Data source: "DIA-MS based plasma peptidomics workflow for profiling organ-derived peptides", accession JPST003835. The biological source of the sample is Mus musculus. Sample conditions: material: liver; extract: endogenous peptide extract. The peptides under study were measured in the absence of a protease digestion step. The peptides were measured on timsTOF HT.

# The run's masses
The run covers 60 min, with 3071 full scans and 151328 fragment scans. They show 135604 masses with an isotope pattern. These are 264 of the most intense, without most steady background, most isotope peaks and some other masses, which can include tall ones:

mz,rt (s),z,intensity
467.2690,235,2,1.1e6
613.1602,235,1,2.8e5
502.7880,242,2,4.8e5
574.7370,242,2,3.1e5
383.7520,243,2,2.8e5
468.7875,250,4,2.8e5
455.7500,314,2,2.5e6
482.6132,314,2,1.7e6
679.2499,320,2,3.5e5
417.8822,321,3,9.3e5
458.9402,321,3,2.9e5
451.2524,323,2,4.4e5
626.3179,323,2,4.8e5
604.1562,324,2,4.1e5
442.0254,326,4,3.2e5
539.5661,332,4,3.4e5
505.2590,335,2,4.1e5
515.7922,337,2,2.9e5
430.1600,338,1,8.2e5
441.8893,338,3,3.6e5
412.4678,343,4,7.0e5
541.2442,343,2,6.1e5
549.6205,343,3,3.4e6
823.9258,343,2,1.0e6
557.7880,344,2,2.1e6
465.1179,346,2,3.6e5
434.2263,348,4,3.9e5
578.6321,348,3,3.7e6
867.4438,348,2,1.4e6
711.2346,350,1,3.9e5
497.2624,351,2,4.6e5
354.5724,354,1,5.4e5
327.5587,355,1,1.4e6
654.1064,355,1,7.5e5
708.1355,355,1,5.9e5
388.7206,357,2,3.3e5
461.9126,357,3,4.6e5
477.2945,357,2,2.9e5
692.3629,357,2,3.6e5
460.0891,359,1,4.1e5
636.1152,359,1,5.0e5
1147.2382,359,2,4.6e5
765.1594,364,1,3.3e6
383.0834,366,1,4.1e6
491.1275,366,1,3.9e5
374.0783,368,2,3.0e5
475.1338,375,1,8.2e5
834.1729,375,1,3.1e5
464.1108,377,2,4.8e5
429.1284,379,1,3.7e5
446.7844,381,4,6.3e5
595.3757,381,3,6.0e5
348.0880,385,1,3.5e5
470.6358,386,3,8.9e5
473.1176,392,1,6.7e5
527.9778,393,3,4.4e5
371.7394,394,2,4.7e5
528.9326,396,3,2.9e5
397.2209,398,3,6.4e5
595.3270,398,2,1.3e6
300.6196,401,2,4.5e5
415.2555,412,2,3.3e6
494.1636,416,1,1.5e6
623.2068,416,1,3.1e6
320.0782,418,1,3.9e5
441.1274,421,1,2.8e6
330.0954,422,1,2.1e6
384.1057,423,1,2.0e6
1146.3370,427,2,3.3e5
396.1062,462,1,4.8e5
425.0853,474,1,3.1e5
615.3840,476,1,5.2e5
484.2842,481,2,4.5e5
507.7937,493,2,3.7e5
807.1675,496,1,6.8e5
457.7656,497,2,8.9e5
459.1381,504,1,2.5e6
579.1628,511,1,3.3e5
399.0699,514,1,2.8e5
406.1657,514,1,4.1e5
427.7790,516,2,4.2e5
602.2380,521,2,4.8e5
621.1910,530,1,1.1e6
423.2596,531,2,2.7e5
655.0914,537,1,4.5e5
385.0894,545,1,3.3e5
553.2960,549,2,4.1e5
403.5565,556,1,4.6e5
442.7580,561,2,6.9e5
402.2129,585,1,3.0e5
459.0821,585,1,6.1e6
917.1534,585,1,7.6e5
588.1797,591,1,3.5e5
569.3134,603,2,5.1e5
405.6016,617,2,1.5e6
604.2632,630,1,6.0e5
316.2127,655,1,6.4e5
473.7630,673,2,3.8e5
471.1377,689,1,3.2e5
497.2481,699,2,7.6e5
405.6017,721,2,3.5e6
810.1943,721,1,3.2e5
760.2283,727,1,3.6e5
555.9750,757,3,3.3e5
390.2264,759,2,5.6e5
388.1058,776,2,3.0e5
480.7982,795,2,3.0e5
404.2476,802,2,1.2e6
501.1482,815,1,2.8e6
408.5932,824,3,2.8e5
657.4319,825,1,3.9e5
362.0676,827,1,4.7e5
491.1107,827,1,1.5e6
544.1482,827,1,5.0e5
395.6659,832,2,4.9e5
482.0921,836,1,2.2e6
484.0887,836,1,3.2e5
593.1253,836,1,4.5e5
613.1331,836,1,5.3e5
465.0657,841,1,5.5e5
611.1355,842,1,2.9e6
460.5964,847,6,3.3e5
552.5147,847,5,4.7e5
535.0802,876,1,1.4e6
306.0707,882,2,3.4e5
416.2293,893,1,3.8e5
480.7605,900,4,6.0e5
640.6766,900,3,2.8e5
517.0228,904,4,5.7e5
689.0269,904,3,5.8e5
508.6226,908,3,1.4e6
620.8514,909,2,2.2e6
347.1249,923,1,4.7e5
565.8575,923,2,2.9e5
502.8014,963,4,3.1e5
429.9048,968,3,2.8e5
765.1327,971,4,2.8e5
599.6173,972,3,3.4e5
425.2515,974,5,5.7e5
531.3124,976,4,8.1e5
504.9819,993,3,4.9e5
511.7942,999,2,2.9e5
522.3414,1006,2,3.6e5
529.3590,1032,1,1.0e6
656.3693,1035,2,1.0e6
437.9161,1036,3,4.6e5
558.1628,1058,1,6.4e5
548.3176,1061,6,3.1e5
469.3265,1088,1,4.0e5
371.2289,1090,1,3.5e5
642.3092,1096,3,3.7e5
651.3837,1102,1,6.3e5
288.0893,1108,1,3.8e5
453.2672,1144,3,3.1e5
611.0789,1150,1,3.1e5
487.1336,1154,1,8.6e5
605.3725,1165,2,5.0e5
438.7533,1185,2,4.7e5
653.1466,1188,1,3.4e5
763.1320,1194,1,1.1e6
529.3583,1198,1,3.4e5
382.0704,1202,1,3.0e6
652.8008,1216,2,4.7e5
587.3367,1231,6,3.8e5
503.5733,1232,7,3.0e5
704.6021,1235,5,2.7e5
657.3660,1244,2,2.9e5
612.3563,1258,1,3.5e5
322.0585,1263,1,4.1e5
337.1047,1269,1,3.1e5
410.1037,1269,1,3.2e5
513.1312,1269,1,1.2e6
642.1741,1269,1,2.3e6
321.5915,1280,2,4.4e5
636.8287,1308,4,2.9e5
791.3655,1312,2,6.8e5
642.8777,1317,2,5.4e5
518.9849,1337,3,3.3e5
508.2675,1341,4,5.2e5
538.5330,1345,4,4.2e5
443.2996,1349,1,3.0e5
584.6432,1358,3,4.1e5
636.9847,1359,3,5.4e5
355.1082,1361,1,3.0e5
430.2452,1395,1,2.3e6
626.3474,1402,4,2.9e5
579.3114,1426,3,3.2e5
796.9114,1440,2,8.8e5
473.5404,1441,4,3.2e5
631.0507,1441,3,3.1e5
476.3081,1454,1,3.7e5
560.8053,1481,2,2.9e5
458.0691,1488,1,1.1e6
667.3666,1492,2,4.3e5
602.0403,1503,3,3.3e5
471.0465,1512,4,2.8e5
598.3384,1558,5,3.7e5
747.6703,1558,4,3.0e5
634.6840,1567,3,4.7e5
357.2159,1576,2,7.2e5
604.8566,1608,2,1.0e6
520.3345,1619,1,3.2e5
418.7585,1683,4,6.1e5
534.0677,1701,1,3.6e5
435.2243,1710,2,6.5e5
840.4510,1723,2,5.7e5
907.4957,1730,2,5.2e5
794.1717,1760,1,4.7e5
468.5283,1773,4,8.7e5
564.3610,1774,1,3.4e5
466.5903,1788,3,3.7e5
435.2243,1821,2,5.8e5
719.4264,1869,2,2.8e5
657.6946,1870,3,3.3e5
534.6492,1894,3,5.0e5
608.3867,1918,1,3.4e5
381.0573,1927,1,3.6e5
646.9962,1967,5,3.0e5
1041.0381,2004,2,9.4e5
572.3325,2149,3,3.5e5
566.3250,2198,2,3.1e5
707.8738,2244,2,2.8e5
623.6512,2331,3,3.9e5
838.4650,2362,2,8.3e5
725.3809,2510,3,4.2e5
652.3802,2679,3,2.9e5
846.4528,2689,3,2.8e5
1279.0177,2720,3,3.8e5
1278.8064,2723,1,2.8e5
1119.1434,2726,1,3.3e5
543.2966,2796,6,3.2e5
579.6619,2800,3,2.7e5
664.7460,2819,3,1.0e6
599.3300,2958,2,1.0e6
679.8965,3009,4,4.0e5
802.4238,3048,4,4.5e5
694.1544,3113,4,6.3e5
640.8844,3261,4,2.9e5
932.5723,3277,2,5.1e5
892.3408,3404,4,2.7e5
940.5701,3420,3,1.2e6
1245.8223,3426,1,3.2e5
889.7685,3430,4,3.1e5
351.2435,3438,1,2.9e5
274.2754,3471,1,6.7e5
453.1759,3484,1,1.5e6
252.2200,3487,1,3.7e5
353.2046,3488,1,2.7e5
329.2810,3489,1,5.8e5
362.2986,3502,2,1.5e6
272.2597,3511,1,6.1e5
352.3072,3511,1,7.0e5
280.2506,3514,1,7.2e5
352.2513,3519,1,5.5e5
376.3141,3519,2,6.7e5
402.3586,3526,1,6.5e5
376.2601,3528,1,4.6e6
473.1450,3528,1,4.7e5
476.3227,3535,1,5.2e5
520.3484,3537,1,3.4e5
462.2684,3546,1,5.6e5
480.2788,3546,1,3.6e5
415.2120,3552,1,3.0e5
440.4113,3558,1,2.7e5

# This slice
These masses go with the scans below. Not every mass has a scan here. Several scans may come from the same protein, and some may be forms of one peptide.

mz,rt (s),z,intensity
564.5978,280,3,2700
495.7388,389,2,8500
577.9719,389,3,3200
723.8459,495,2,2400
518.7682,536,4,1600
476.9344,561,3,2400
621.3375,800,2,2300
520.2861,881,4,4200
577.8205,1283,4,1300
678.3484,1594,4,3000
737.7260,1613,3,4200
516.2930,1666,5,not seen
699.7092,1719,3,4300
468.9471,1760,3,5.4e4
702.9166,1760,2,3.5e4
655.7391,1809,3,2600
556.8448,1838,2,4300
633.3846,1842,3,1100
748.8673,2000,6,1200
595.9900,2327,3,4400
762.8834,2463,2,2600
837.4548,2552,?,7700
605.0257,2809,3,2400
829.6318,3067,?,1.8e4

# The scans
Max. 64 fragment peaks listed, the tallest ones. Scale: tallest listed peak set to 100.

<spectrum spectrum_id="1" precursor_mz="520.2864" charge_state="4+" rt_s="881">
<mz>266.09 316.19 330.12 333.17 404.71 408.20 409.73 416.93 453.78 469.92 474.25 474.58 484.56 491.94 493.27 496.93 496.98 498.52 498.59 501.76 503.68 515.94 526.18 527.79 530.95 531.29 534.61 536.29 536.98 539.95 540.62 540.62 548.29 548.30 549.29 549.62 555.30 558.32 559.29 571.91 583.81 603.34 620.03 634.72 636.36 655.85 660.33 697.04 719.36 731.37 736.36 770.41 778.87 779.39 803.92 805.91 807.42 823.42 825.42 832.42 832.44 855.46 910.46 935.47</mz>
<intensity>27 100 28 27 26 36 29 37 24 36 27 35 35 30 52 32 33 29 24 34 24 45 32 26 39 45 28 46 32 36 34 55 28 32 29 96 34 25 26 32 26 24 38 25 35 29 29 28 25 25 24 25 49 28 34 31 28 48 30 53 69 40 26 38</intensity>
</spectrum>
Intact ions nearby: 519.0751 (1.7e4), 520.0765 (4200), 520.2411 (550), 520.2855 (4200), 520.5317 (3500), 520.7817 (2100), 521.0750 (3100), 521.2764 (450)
Possible identities:
  AHQAKEAAQKAVNSATGVPTV [90%]
From: Polyadenylate-binding protein 1 (Pabpc1, P29341)
Fragment assignments: 316.19 y3 | 333.17 b6++ | 408.20 b4 | 536.29 b5 | 555.30 b17+++ | 559.29 b11-NH3++ | 636.36 y13++ | 719.36 b7-NH3 | 736.36 b7 | 803.92 b16++ | 807.42 b8 | 823.42 b17-H2O++ | 832.42 b17++ | 935.47 b9

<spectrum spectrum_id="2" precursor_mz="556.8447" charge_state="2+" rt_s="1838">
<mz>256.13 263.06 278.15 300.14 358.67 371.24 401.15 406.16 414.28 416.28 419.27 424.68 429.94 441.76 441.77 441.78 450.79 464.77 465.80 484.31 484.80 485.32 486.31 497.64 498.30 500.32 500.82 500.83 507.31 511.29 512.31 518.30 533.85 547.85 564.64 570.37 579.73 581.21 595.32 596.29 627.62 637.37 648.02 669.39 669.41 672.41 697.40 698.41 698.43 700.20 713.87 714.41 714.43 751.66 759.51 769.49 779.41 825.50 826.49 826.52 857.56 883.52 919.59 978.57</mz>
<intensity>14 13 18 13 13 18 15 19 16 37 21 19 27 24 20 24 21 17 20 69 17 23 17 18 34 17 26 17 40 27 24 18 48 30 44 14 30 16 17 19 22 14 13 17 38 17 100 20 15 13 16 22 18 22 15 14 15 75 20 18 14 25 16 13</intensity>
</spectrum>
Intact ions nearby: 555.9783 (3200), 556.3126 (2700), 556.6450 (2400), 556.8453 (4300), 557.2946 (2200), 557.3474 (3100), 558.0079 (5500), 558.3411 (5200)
Possible identities:
  (+42.01)-AAAVRSVKGLV [99%]
From: 3-hydroxyacyl-CoA dehydrogenase type-2 (Hsd17b10, O08756)
Fragment assignments: 256.13 b3 | 416.28 y4 | 441.76 b9++ | 498.30 b10++ | 500.32 y10++ | 511.29 b5 | 669.41 a7 | 697.40 b7 | 825.50 b8 | 857.56 y8 | 978.57 b10-NH3

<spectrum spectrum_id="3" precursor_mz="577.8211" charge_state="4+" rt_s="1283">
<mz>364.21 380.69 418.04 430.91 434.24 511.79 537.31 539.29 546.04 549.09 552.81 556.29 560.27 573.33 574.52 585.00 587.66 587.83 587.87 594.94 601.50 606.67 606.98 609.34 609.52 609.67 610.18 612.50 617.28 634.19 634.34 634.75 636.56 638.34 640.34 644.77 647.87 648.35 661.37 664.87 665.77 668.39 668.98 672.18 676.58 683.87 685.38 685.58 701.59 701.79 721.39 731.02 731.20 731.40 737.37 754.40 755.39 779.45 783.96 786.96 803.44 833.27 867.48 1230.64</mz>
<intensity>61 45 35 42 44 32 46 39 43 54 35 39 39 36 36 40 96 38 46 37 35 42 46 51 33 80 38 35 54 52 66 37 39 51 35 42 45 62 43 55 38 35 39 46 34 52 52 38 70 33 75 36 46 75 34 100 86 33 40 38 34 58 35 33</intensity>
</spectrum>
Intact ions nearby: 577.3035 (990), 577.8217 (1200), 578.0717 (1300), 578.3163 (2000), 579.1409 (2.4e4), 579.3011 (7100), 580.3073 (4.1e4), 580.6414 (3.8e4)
Possible identities:
  AQQRNGVIFQEGGEKHLKLVG [60%]
From: THO complex subunit 2 (Thoc2, B1AZI6), if the peptide is right
Fragment assignments: 434.24 b8++ | 647.87 y12++ | 721.39 y13++ | 737.37 b7-NH3 | 754.40 b7 | 867.48 b8

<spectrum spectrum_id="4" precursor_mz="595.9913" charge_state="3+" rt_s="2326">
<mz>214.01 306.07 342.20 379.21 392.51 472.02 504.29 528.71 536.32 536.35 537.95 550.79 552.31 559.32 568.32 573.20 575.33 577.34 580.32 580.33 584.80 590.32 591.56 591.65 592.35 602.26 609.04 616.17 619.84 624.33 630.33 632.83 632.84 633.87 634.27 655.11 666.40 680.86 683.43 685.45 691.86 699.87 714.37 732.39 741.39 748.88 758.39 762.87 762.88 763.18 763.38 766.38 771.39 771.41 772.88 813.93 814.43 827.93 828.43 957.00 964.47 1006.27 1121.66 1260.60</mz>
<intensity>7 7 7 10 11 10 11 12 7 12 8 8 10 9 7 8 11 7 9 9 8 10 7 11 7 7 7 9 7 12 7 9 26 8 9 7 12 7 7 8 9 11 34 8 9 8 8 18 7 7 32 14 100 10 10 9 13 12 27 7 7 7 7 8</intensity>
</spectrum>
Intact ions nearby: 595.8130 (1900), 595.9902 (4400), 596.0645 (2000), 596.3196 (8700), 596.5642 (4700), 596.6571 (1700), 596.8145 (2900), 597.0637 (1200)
Possible identities:
  RFYLGEKLQEYNIL [99%]
From: FAD-dependent oxidoreductase domain-containing protein 1 (Foxred1, Q3TQB2)
Fragment assignments: 342.20 y3-NH3 | 504.29 b8++ | 559.32 b9-H2O++ | 568.32 b9++ | 580.33 b4 | 590.32 parent-NH3+++ | 624.33 b10-NH3++ | 632.83 b10++ | 714.37 b11++ | 762.88 b12-NH3++ | 766.38 b6 | 771.39 b12++ | 827.93 b13++

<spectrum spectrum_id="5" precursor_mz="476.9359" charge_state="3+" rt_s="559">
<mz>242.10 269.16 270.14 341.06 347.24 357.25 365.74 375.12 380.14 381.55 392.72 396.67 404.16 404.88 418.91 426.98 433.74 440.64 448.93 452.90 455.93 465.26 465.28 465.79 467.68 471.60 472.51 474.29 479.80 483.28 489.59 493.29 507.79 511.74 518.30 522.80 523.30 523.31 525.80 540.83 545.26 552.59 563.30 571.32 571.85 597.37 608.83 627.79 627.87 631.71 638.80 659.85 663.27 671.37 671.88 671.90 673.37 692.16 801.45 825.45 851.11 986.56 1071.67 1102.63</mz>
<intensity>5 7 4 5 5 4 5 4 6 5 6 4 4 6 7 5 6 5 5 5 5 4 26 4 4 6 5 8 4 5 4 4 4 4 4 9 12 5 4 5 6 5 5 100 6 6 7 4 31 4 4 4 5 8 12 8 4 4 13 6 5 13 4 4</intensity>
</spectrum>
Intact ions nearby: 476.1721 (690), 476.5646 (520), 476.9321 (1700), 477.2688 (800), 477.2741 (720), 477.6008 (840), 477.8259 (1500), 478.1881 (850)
Possible identities:
  SSLPDKKKEFLH [99%]
From: Lipoyl synthase, mitochondrial (Lias, Q99M04)
Fragment assignments: 269.16 y2 | 270.14 b3-H2O | 392.72 y6-NH3++ | 418.91 y10+++ | 465.28 y7++ | 518.30 internal-KEFL | 522.80 y8++ | 523.30 y8++ iso1 | 545.26 y4 | 571.32 y9++ | 597.37 internal-PDKKK | 627.87 y10++ | 671.37 y11++ | 673.37 y5 | 801.45 y6

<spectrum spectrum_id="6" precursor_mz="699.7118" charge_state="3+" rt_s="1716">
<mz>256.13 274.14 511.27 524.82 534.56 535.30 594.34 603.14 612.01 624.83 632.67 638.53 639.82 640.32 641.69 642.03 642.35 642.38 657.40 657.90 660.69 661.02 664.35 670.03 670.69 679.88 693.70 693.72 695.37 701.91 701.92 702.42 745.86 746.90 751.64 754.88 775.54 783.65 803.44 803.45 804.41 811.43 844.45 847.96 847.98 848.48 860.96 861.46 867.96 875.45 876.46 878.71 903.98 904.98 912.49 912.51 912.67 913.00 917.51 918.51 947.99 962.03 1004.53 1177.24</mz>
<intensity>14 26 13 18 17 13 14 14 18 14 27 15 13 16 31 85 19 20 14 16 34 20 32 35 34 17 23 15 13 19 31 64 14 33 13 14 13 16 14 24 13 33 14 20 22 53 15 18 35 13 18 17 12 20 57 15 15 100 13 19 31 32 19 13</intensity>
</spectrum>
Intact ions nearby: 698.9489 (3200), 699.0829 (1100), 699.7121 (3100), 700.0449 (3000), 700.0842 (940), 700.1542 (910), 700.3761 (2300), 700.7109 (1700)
Possible identities:
  SSVEYEPKEKTFDKILIA [90%]
From: Propionyl-CoA carboxylase alpha chain, mitochondrial (Pcca, Q91ZA3)
Fragment assignments: 256.13 b3-H2O | 274.14 b3 | 524.82 y9++ | 639.82 b11++ | 641.69 y16+++ | 693.70 parent-H2O+++ | 701.92 y12++ | 847.98 y14++ | 903.98 y15-NH3++ | 912.49 y15++ | 913.00 y15++ iso1 | 947.99 b16++ | 962.03 y16++ | 1004.53 b17++

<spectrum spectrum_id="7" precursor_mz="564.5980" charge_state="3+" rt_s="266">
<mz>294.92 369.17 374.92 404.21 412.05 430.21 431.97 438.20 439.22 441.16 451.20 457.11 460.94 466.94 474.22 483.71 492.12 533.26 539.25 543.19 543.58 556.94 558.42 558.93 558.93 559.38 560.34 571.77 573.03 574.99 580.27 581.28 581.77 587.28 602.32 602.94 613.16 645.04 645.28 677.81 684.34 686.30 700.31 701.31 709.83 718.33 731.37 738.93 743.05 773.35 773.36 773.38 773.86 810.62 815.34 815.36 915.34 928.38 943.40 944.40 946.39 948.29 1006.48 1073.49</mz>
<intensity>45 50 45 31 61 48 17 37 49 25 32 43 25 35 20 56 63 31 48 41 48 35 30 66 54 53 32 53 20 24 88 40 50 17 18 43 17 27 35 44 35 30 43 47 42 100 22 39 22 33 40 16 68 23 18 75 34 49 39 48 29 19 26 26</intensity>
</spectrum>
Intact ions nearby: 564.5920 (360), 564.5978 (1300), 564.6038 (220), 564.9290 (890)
Possible identities:
  EAREEAEEKSEEKQ [99%]
From: Ran-specific GTPase-activating protein (Ranbp1, P34022)
Fragment assignments: 404.21 y3 | 430.21 y7-H2O++ | 439.22 y7++ | 533.26 y4 | 539.25 y9++ | 558.93 parent-NH3+++ | 580.27 b10++ | 686.30 b6 | 700.31 b12-H2O++ | 731.37 y6-NH3 | 773.35 b13++ | 815.36 b7 | 944.40 b8 | 1006.48 y8

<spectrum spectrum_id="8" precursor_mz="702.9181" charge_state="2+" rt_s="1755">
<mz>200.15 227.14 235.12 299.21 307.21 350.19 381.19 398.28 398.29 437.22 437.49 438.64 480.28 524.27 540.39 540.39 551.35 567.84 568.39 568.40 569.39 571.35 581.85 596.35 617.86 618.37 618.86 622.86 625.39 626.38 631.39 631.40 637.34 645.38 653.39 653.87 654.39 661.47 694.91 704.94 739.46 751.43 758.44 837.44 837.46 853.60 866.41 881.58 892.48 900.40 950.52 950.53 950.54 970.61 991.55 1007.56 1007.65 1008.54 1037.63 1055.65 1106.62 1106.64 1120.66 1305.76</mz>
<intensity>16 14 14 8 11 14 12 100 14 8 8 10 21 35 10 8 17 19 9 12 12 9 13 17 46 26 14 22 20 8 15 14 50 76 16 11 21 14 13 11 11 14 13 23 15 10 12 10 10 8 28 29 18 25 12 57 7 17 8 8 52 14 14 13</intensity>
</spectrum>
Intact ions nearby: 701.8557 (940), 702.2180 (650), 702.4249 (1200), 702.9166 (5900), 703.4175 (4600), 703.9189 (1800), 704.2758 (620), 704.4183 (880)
Possible identities:
  VAKVGISLLSSPHP [99%]
From: Transmembrane protein 14C (Tmem14c, Q9CQN6)
Fragment assignments: 235.12 y2-H2O | 299.21 b3 | 350.19 y3 | 398.28 b4 | 437.22 y4 | 540.39 a6 | 551.35 b6-NH3 | 567.84 b12-H2O++ | 568.39 b6 | 617.86 y12++ | 637.34 y6 | 645.38 b13++ | 653.39 y13++ | 837.44 y8 | 881.58 b9 | 950.53 y9 | 1007.56 y10 | 1037.63 b11-H2O | 1055.65 b11 | 1106.62 y11 | 1305.76 y13

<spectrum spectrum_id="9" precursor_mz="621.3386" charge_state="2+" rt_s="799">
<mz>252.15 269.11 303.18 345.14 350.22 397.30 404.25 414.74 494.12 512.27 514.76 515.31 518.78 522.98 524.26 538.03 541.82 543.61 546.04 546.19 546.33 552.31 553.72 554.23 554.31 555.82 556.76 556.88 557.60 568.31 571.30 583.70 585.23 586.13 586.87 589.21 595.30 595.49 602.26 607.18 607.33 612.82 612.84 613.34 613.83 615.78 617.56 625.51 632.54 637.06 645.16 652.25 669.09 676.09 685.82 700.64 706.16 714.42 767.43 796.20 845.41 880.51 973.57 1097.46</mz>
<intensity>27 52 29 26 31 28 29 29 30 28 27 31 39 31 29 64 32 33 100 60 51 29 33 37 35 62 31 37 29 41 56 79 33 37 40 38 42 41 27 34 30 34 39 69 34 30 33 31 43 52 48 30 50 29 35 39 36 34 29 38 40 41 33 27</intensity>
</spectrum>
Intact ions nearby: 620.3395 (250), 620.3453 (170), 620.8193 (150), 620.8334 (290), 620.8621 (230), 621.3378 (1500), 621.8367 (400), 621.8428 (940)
Possible identities:
  MHGKTVLITGAN [90%]
From: Retinol dehydrogenase 14 (Rdh14, Q9ERI6)
Fragment assignments: 269.11 b2 | 345.14 y4-NH3 | 555.82 y11++ | 612.82 parent-NH3++ | 767.43 b7 | 880.51 b8 | 973.57 y10

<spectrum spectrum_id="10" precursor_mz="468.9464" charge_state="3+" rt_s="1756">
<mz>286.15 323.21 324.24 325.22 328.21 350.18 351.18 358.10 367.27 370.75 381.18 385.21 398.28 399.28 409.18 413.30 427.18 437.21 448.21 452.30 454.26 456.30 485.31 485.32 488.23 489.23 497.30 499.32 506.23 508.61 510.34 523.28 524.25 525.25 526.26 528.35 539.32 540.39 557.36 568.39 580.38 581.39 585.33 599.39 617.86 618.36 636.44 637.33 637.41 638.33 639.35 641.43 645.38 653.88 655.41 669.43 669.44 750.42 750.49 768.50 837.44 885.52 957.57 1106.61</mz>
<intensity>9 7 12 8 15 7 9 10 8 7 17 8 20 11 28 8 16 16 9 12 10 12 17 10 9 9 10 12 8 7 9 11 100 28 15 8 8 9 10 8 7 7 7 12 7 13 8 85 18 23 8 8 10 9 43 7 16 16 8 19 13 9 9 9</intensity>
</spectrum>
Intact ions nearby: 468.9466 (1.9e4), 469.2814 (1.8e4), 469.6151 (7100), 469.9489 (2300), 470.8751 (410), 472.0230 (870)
Same neutral mass as scan 8, in a different charge state and at about the same time. Shared peaks include that scan's b6, b13++, y3, y4, y6, y8, y11 and y12++.
Possible identities:
  VAKVGISLLSSPHP [99%]
From: Transmembrane protein 14C (Tmem14c, Q9CQN6)
Fragment assignments: 328.21 b7++ | 350.18 y3 | 385.21 internal-LSSP | 398.28 b4 | 409.18 internal-SSPH | 437.21 y4 | 506.23 y5-H2O | 524.25 y5 | 540.39 a6 | 568.39 b6 | 617.86 y12++ | 637.33 y6 | 637.41 b7-H2O | 645.38 b13++ | 655.41 b7 | 750.42 y7 | 750.49 b8-H2O | 768.50 b8 | 837.44 y8 | 1106.61 y11

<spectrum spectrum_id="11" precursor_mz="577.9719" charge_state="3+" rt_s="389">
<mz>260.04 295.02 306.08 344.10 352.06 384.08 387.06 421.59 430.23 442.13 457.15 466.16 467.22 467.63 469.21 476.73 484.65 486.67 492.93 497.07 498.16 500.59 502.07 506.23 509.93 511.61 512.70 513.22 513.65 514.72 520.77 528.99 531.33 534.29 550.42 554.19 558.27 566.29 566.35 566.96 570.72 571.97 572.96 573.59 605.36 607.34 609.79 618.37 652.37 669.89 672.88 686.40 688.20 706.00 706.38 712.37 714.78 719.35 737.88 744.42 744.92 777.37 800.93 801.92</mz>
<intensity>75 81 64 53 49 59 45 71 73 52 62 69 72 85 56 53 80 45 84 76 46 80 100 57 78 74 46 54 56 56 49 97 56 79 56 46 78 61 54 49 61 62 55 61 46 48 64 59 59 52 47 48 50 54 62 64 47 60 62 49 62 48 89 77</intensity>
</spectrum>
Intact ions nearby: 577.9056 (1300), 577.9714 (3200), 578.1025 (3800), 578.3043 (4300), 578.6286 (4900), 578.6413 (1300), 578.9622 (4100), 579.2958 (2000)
Possible identities:
  MNDFKRVVGKKGESH [60%]
From: Thioredoxin-like protein 1 (Txnl1, Q8CDN6), if the peptide is right
Fragment assignments: 534.29 y14+++ | 571.97 parent-H2O+++ | 652.37 b11++ | 686.40 y12++ | 800.93 y14++

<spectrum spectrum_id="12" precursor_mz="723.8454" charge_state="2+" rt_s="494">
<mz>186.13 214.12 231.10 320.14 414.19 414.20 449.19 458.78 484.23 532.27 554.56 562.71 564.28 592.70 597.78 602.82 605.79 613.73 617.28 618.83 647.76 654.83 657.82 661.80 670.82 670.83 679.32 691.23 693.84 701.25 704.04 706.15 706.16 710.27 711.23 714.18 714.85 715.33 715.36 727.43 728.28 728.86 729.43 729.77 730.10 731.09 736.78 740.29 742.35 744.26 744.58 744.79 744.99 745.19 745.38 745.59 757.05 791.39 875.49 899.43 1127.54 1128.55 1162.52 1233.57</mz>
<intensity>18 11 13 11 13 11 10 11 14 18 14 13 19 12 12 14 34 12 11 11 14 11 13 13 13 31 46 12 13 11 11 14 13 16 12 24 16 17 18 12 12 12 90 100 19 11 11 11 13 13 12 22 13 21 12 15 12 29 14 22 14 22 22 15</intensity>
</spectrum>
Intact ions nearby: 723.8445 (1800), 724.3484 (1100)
Possible identities:
  NVAENQSRVETEA [99%]
From: Peptidyl-prolyl cis-trans isomerase FKBP4 (Fkbp4, P30416)
Fragment assignments: 320.14 y3 | 414.19 internal-VAEN | 414.20 b4 | 449.19 y4 | 564.28 b10++ | 605.79 b11-H2O++ | 617.28 y11++ | 657.82 y12-H2O++ | 670.82 b12-NH3++ | 679.32 b12++ | 714.85 parent-H2O++ | 715.33 parent-NH3++ | 791.39 y7 | 899.43 b8 | 1127.54 b10 | 1162.52 y10 | 1233.57 y11

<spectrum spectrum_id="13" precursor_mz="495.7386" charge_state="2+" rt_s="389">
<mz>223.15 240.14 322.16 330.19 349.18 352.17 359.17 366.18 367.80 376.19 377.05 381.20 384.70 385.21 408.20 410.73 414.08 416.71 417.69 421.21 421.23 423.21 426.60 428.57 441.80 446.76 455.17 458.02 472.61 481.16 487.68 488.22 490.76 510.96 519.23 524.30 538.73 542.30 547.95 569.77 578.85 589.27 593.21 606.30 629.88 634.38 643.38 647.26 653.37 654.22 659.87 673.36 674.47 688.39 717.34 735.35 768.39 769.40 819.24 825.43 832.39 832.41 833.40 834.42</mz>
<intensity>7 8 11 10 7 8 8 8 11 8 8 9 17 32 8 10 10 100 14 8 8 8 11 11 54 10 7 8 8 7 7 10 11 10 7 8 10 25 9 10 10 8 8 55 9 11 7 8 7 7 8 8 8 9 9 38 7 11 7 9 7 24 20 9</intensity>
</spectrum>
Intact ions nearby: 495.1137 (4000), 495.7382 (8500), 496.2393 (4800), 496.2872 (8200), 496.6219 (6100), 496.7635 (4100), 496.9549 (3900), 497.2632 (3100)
Possible identities:
  SAPENAVRM(+15.99) [99%]
From: Protein C10 (Grcc10, O35127)
Fragment assignments: 322.16 y2 | 359.17 y6-H2O++ | 384.70 y7-CH4SO++ | 416.71 y7++ | 421.23 y3 | 589.27 y5-NH3 | 606.30 y5 | 717.34 y6-H2O | 735.35 y6 | 825.43 b8 | 832.39 y7

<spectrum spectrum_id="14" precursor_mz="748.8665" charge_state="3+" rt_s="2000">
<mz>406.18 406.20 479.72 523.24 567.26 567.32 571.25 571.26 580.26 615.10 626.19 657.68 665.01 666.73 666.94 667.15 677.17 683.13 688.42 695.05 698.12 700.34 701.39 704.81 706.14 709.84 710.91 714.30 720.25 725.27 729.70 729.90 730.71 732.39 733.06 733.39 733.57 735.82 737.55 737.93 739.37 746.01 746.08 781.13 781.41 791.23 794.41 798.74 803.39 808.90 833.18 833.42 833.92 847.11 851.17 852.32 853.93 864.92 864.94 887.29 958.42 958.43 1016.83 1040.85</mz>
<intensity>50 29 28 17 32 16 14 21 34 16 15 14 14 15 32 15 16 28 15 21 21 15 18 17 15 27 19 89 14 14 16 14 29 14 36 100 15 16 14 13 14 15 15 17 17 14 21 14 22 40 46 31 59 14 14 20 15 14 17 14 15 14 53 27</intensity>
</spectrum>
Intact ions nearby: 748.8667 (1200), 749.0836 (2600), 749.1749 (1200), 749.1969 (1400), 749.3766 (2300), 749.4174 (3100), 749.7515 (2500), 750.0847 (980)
Possible identities: no reliable match

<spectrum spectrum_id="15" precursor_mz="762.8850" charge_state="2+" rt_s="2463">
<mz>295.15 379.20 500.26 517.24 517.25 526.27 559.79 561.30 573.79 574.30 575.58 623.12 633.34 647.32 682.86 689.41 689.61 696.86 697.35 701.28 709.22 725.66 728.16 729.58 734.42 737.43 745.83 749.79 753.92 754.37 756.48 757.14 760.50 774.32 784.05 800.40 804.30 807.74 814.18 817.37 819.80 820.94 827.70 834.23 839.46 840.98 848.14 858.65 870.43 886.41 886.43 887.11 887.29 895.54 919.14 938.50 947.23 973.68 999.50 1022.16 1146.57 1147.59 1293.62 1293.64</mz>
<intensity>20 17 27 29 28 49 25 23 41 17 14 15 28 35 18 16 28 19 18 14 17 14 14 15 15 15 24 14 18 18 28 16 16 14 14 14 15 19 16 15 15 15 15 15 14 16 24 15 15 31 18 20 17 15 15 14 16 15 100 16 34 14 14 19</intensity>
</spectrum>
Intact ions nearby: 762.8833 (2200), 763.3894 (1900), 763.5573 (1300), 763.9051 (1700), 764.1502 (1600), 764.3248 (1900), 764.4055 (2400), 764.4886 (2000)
Possible identities:
  PSKESDELIFFVN [90%]
From: Aldehyde oxidase 3 (Aox3, G3X982)
Fragment assignments: 379.20 y3 | 500.26 b9++ | 526.27 y4 | 573.79 b10++ | 647.32 b11++ | 696.86 b12++ | 754.37 parent-NH3++ | 886.41 b8 | 999.50 b9 | 1146.57 b10 | 1293.64 b11

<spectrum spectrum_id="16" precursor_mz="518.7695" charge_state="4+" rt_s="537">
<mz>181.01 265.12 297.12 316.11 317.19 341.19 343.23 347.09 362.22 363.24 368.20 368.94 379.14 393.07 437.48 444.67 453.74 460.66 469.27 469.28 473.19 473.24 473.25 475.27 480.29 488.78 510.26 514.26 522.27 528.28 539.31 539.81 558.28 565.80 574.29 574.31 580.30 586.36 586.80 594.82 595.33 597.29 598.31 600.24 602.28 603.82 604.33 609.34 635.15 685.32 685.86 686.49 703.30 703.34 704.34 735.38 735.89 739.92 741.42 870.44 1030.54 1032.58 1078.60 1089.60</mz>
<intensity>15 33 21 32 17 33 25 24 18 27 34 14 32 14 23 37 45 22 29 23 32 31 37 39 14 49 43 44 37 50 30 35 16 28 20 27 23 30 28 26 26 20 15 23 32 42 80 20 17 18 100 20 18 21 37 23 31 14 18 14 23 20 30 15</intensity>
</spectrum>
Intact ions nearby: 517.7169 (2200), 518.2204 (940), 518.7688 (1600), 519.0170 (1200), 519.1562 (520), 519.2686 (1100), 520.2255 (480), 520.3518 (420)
Possible identities:
  TRSQETYETLKHEKPPQ [99%]
From: High affinity immunoglobulin epsilon receptor subunit gamma (Fcer1g, P20491)
Fragment assignments: 317.19 a3 | 368.20 y6++ | 469.27 y4 | 473.25 b4 | 480.29 internal-TLKH | 488.78 y8++ | 514.26 parent-H2O++++ | 539.31 y9++ | 539.81 y9++ iso1 | 574.29 a5 | 580.30 y5-H2O | 594.82 y10-H2O++ | 595.33 y10-H2O++ iso1 | 598.31 y5 | 602.28 b5 | 603.82 y10++ | 685.32 b6-H2O | 703.34 b6 | 735.38 y6 | 735.89 y12++

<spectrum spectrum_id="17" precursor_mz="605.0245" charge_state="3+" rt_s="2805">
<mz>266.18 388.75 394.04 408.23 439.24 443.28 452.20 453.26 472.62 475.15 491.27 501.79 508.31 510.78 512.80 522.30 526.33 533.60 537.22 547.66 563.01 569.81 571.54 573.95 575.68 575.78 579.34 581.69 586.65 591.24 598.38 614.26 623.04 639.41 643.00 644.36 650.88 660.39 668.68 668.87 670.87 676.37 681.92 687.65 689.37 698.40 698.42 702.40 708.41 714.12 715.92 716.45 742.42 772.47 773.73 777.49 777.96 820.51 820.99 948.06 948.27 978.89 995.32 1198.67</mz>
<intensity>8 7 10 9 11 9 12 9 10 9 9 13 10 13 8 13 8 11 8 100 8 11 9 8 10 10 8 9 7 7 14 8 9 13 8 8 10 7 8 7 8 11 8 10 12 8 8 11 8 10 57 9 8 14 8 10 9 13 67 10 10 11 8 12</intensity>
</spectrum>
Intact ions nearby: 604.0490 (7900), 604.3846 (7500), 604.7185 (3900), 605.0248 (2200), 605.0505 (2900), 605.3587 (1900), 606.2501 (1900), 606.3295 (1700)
Possible identities:
  ATPLLTTLPEKVRNFL [90%]
From: 3-hydroxyacyl-CoA dehydrogenase type-2 (Hsd17b10, O08756)
Fragment assignments: 388.75 y6++ | 453.26 y7++ | 501.79 y8++ | 547.66 y14+++ | 639.41 internal-PLLTTL | 650.88 y11-NH3++ | 698.40 b7 | 715.92 y12++ | 772.47 y13++ | 820.99 y14++

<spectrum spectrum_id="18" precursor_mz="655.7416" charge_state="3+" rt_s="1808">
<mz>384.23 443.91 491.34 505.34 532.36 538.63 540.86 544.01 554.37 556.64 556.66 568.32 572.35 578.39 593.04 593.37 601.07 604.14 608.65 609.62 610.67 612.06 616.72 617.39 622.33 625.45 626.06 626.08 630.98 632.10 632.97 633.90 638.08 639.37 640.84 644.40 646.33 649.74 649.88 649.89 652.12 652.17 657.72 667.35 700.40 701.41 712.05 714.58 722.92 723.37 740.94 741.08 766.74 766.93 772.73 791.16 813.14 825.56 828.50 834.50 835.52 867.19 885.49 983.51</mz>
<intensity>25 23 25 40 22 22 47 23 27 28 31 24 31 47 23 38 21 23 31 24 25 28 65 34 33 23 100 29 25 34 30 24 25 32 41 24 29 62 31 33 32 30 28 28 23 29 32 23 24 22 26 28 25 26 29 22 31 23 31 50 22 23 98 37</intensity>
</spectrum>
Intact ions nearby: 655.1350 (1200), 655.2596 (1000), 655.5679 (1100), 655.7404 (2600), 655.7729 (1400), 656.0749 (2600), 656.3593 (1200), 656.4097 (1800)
Possible identities:
  ALLKQLKTLAGQQIRNVA [90%]
From: Aldehyde oxidase 3 (Aox3, G3X982)
Fragment assignments: 505.34 b9++ | 532.36 b10-NH3++ | 540.86 b10++ | 554.37 b5 | 572.35 y5 | 649.74 parent-H2O+++ | 649.88 y12++ | 700.40 y6 | 834.50 y15++ | 885.49 y8

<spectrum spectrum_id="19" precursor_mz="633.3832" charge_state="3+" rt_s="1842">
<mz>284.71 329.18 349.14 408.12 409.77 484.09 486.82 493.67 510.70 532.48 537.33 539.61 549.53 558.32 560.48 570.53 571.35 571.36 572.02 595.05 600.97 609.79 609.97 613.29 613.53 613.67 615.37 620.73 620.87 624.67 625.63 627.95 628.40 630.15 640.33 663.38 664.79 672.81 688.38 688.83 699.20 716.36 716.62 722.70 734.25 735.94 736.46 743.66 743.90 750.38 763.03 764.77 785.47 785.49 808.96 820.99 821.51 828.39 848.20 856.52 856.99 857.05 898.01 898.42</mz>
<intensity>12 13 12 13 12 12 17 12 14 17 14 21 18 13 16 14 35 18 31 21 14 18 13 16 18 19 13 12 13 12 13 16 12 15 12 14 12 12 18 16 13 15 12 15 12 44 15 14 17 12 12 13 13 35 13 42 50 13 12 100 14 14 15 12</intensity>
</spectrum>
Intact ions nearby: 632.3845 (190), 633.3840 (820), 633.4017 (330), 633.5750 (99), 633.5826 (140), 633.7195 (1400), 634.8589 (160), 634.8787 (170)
Possible identities:
  SVAAVAAQKTGRPIRFIL [60%]
From: Aldehyde oxidase 3 (Aox3, G3X982), if the peptide is right
Fragment assignments: 329.18 b4 | 571.35 y16+++ | 735.94 y13++ | 785.49 y14++ | 820.99 y15++ | 856.52 y16++

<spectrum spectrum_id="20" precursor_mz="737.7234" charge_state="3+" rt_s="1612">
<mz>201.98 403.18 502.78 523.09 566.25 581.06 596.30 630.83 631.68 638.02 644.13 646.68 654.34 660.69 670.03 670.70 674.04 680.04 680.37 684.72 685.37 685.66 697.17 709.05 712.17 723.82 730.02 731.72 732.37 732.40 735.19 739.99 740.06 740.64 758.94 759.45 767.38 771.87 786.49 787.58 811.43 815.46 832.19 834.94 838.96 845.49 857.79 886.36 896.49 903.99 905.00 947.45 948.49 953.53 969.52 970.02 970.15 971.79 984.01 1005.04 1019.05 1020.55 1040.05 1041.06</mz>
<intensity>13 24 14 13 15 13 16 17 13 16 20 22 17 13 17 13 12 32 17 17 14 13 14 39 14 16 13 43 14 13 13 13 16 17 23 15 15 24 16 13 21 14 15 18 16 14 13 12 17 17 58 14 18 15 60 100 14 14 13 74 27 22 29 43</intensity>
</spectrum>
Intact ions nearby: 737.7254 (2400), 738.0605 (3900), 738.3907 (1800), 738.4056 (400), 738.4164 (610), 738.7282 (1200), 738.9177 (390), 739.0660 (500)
Compared with scan 6, this peptide measures about 114.03 Da heavier. Shifted by that mass, divided by the ion's charge: that scan's y12++ to 758.94 (y13++ here), y14++ to 905.00 (y15++ here), y15++ to 969.52 (y16++ here), y16++ to 1019.05 (y17++ here).
Possible identities:
  SSVEYEPKEKTFDKILIAN [90%]
From: Propionyl-CoA carboxylase alpha chain, mitochondrial (Pcca, Q91ZA3)
Fragment assignments: 403.18 b4 | 566.25 b5 | 731.72 parent-H2O+++ | 758.94 y13++ | 786.49 y7 | 896.49 y15-NH3++ | 905.00 y15++ | 969.52 y16++ | 970.02 y16++ iso1 | 1019.05 y17++ | 1040.05 b18++

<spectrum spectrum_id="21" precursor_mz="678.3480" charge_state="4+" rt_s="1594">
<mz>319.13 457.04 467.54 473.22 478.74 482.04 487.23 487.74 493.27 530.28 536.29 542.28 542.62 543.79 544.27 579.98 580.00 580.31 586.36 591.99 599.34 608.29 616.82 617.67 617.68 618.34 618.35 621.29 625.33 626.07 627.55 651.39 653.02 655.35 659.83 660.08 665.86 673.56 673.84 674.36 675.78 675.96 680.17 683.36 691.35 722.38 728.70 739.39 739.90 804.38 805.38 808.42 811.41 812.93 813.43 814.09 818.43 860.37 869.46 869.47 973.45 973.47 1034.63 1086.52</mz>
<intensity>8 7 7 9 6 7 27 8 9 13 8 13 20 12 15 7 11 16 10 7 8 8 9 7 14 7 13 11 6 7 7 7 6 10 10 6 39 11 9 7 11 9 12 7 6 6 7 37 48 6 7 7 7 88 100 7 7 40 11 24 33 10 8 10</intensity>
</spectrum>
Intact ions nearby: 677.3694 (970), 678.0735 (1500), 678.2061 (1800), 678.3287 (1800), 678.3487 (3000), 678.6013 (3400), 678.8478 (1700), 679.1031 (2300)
Possible identities:
  SPSKESDELIFFVNGKKVTERNAD [90%]
From: Aldehyde oxidase 3 (Aox3, G3X982)
Fragment assignments: 487.23 b9++ | 493.27 y13+++ | 542.28 y14+++ | 542.62 y14+++ iso1 | 579.98 y15+++ | 608.29 b11-H2O++ | 617.68 y16+++ | 665.86 y12++ | 673.84 parent-H2O++++ | 739.39 y13++ | 739.90 y13++ iso1 | 804.38 y7 | 812.93 y14++ | 813.43 y14++ iso1 | 860.37 b8 | 869.46 y15++ | 973.45 b9

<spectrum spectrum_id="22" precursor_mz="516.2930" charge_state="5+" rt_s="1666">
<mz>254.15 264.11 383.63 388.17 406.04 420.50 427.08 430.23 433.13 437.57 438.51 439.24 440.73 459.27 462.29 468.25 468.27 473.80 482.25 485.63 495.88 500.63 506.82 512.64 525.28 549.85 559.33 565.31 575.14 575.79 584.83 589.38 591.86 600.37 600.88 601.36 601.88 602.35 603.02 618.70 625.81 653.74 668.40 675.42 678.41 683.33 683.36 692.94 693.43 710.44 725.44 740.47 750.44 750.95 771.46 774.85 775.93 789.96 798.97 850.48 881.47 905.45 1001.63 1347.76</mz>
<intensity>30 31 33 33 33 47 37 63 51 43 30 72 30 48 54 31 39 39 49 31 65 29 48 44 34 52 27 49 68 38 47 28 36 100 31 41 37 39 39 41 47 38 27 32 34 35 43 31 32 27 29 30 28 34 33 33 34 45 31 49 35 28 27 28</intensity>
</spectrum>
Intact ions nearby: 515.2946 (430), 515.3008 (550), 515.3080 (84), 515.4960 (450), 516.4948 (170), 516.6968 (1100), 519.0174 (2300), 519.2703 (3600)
Possible identities:
  SHSRTLTPTPDGKTMLRPVLRLT [90%]
From: Rho guanine nucleotide exchange factor 1 (Arhgef1, Q61210)
Fragment assignments: 440.73 b8++ | 462.29 y12+++ | 482.25 b9-H2O++ | 500.63 y13+++ | 549.85 y9++ | 591.86 y10-NH3++ | 600.37 y10++ | 625.81 b12++ | 692.94 y12++ | 750.44 y13++ | 750.95 y13++ iso1 | 789.96 y14-H2O++ | 798.97 y14++

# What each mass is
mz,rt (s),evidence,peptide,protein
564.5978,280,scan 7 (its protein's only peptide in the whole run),EAREEAEEKSEEKQ,Ranbp1 (rests on one peptide)
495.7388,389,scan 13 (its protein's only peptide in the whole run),SAPENAVRM(+15.99),Grcc10 (rests on one peptide)
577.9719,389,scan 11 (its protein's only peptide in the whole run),MNDFKRVVGKKGESH (uncertain),"Txnl1, if the peptide is right (rests on one peptide)"
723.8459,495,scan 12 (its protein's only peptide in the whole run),NVAENQSRVETEA,Fkbp4 (rests on one peptide)
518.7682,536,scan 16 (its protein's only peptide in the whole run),TRSQETYETLKHEKPPQ,Fcer1g (rests on one peptide)
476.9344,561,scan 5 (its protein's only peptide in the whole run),SSLPDKKKEFLH,Lias (rests on one peptide)
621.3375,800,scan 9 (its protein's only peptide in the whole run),MHGKTVLITGAN,Rdh14 (rests on one peptide)
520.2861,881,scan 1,AHQAKEAAQKAVNSATGVPTV,Pabpc1
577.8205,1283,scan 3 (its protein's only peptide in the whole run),AQQRNGVIFQEGGEKHLKLVG (uncertain),"Thoc2, if the peptide is right (rests on one peptide)"
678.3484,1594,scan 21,SPSKESDELIFFVNGKKVTERNAD,Aox3
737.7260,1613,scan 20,SSVEYEPKEKTFDKILIAN,Pcca
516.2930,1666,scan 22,SHSRTLTPTPDGKTMLRPVLRLT,Arhgef1
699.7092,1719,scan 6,SSVEYEPKEKTFDKILIA,Pcca
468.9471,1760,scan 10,VAKVGISLLSSPHP,Tmem14c
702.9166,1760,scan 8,VAKVGISLLSSPHP,Tmem14c
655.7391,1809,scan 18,ALLKQLKTLAGQQIRNVA,Aox3
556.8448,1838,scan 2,(+42.01)-AAAVRSVKGLV,Hsd17b10
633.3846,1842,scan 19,SVAAVAAQKTGRPIRFIL (uncertain),"Aox3, if the peptide is right"
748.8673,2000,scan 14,not assigned,-
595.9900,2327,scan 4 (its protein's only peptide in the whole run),RFYLGEKLQEYNIL,Foxred1 (rests on one peptide)
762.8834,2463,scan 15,PSKESDELIFFVN,Aox3
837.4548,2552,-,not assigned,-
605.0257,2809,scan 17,ATPLLTTLPEKVRNFL,Hsd17b10
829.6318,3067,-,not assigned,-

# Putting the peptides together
- Scans 2 and 17: 2 peptides of 3-hydroxyacyl-CoA dehydrogenase type-2 (Hsd17b10, O08756). These scans cover residues 2-12 and 202-217 of its 261 residues.
- Scans 6 and 20: 2 peptides of Propionyl-CoA carboxylase alpha chain, mitochondrial (Pcca, Q91ZA3). These scans cover residues 48-66 of its 724 residues.
- Scans 15, 18 and 21: 3 peptides of Aldehyde oxidase 3 (Aox3, G3X982). These scans cover residues 2-25 and 336-353 of its 1335 residues. Scan 19 may belong here too.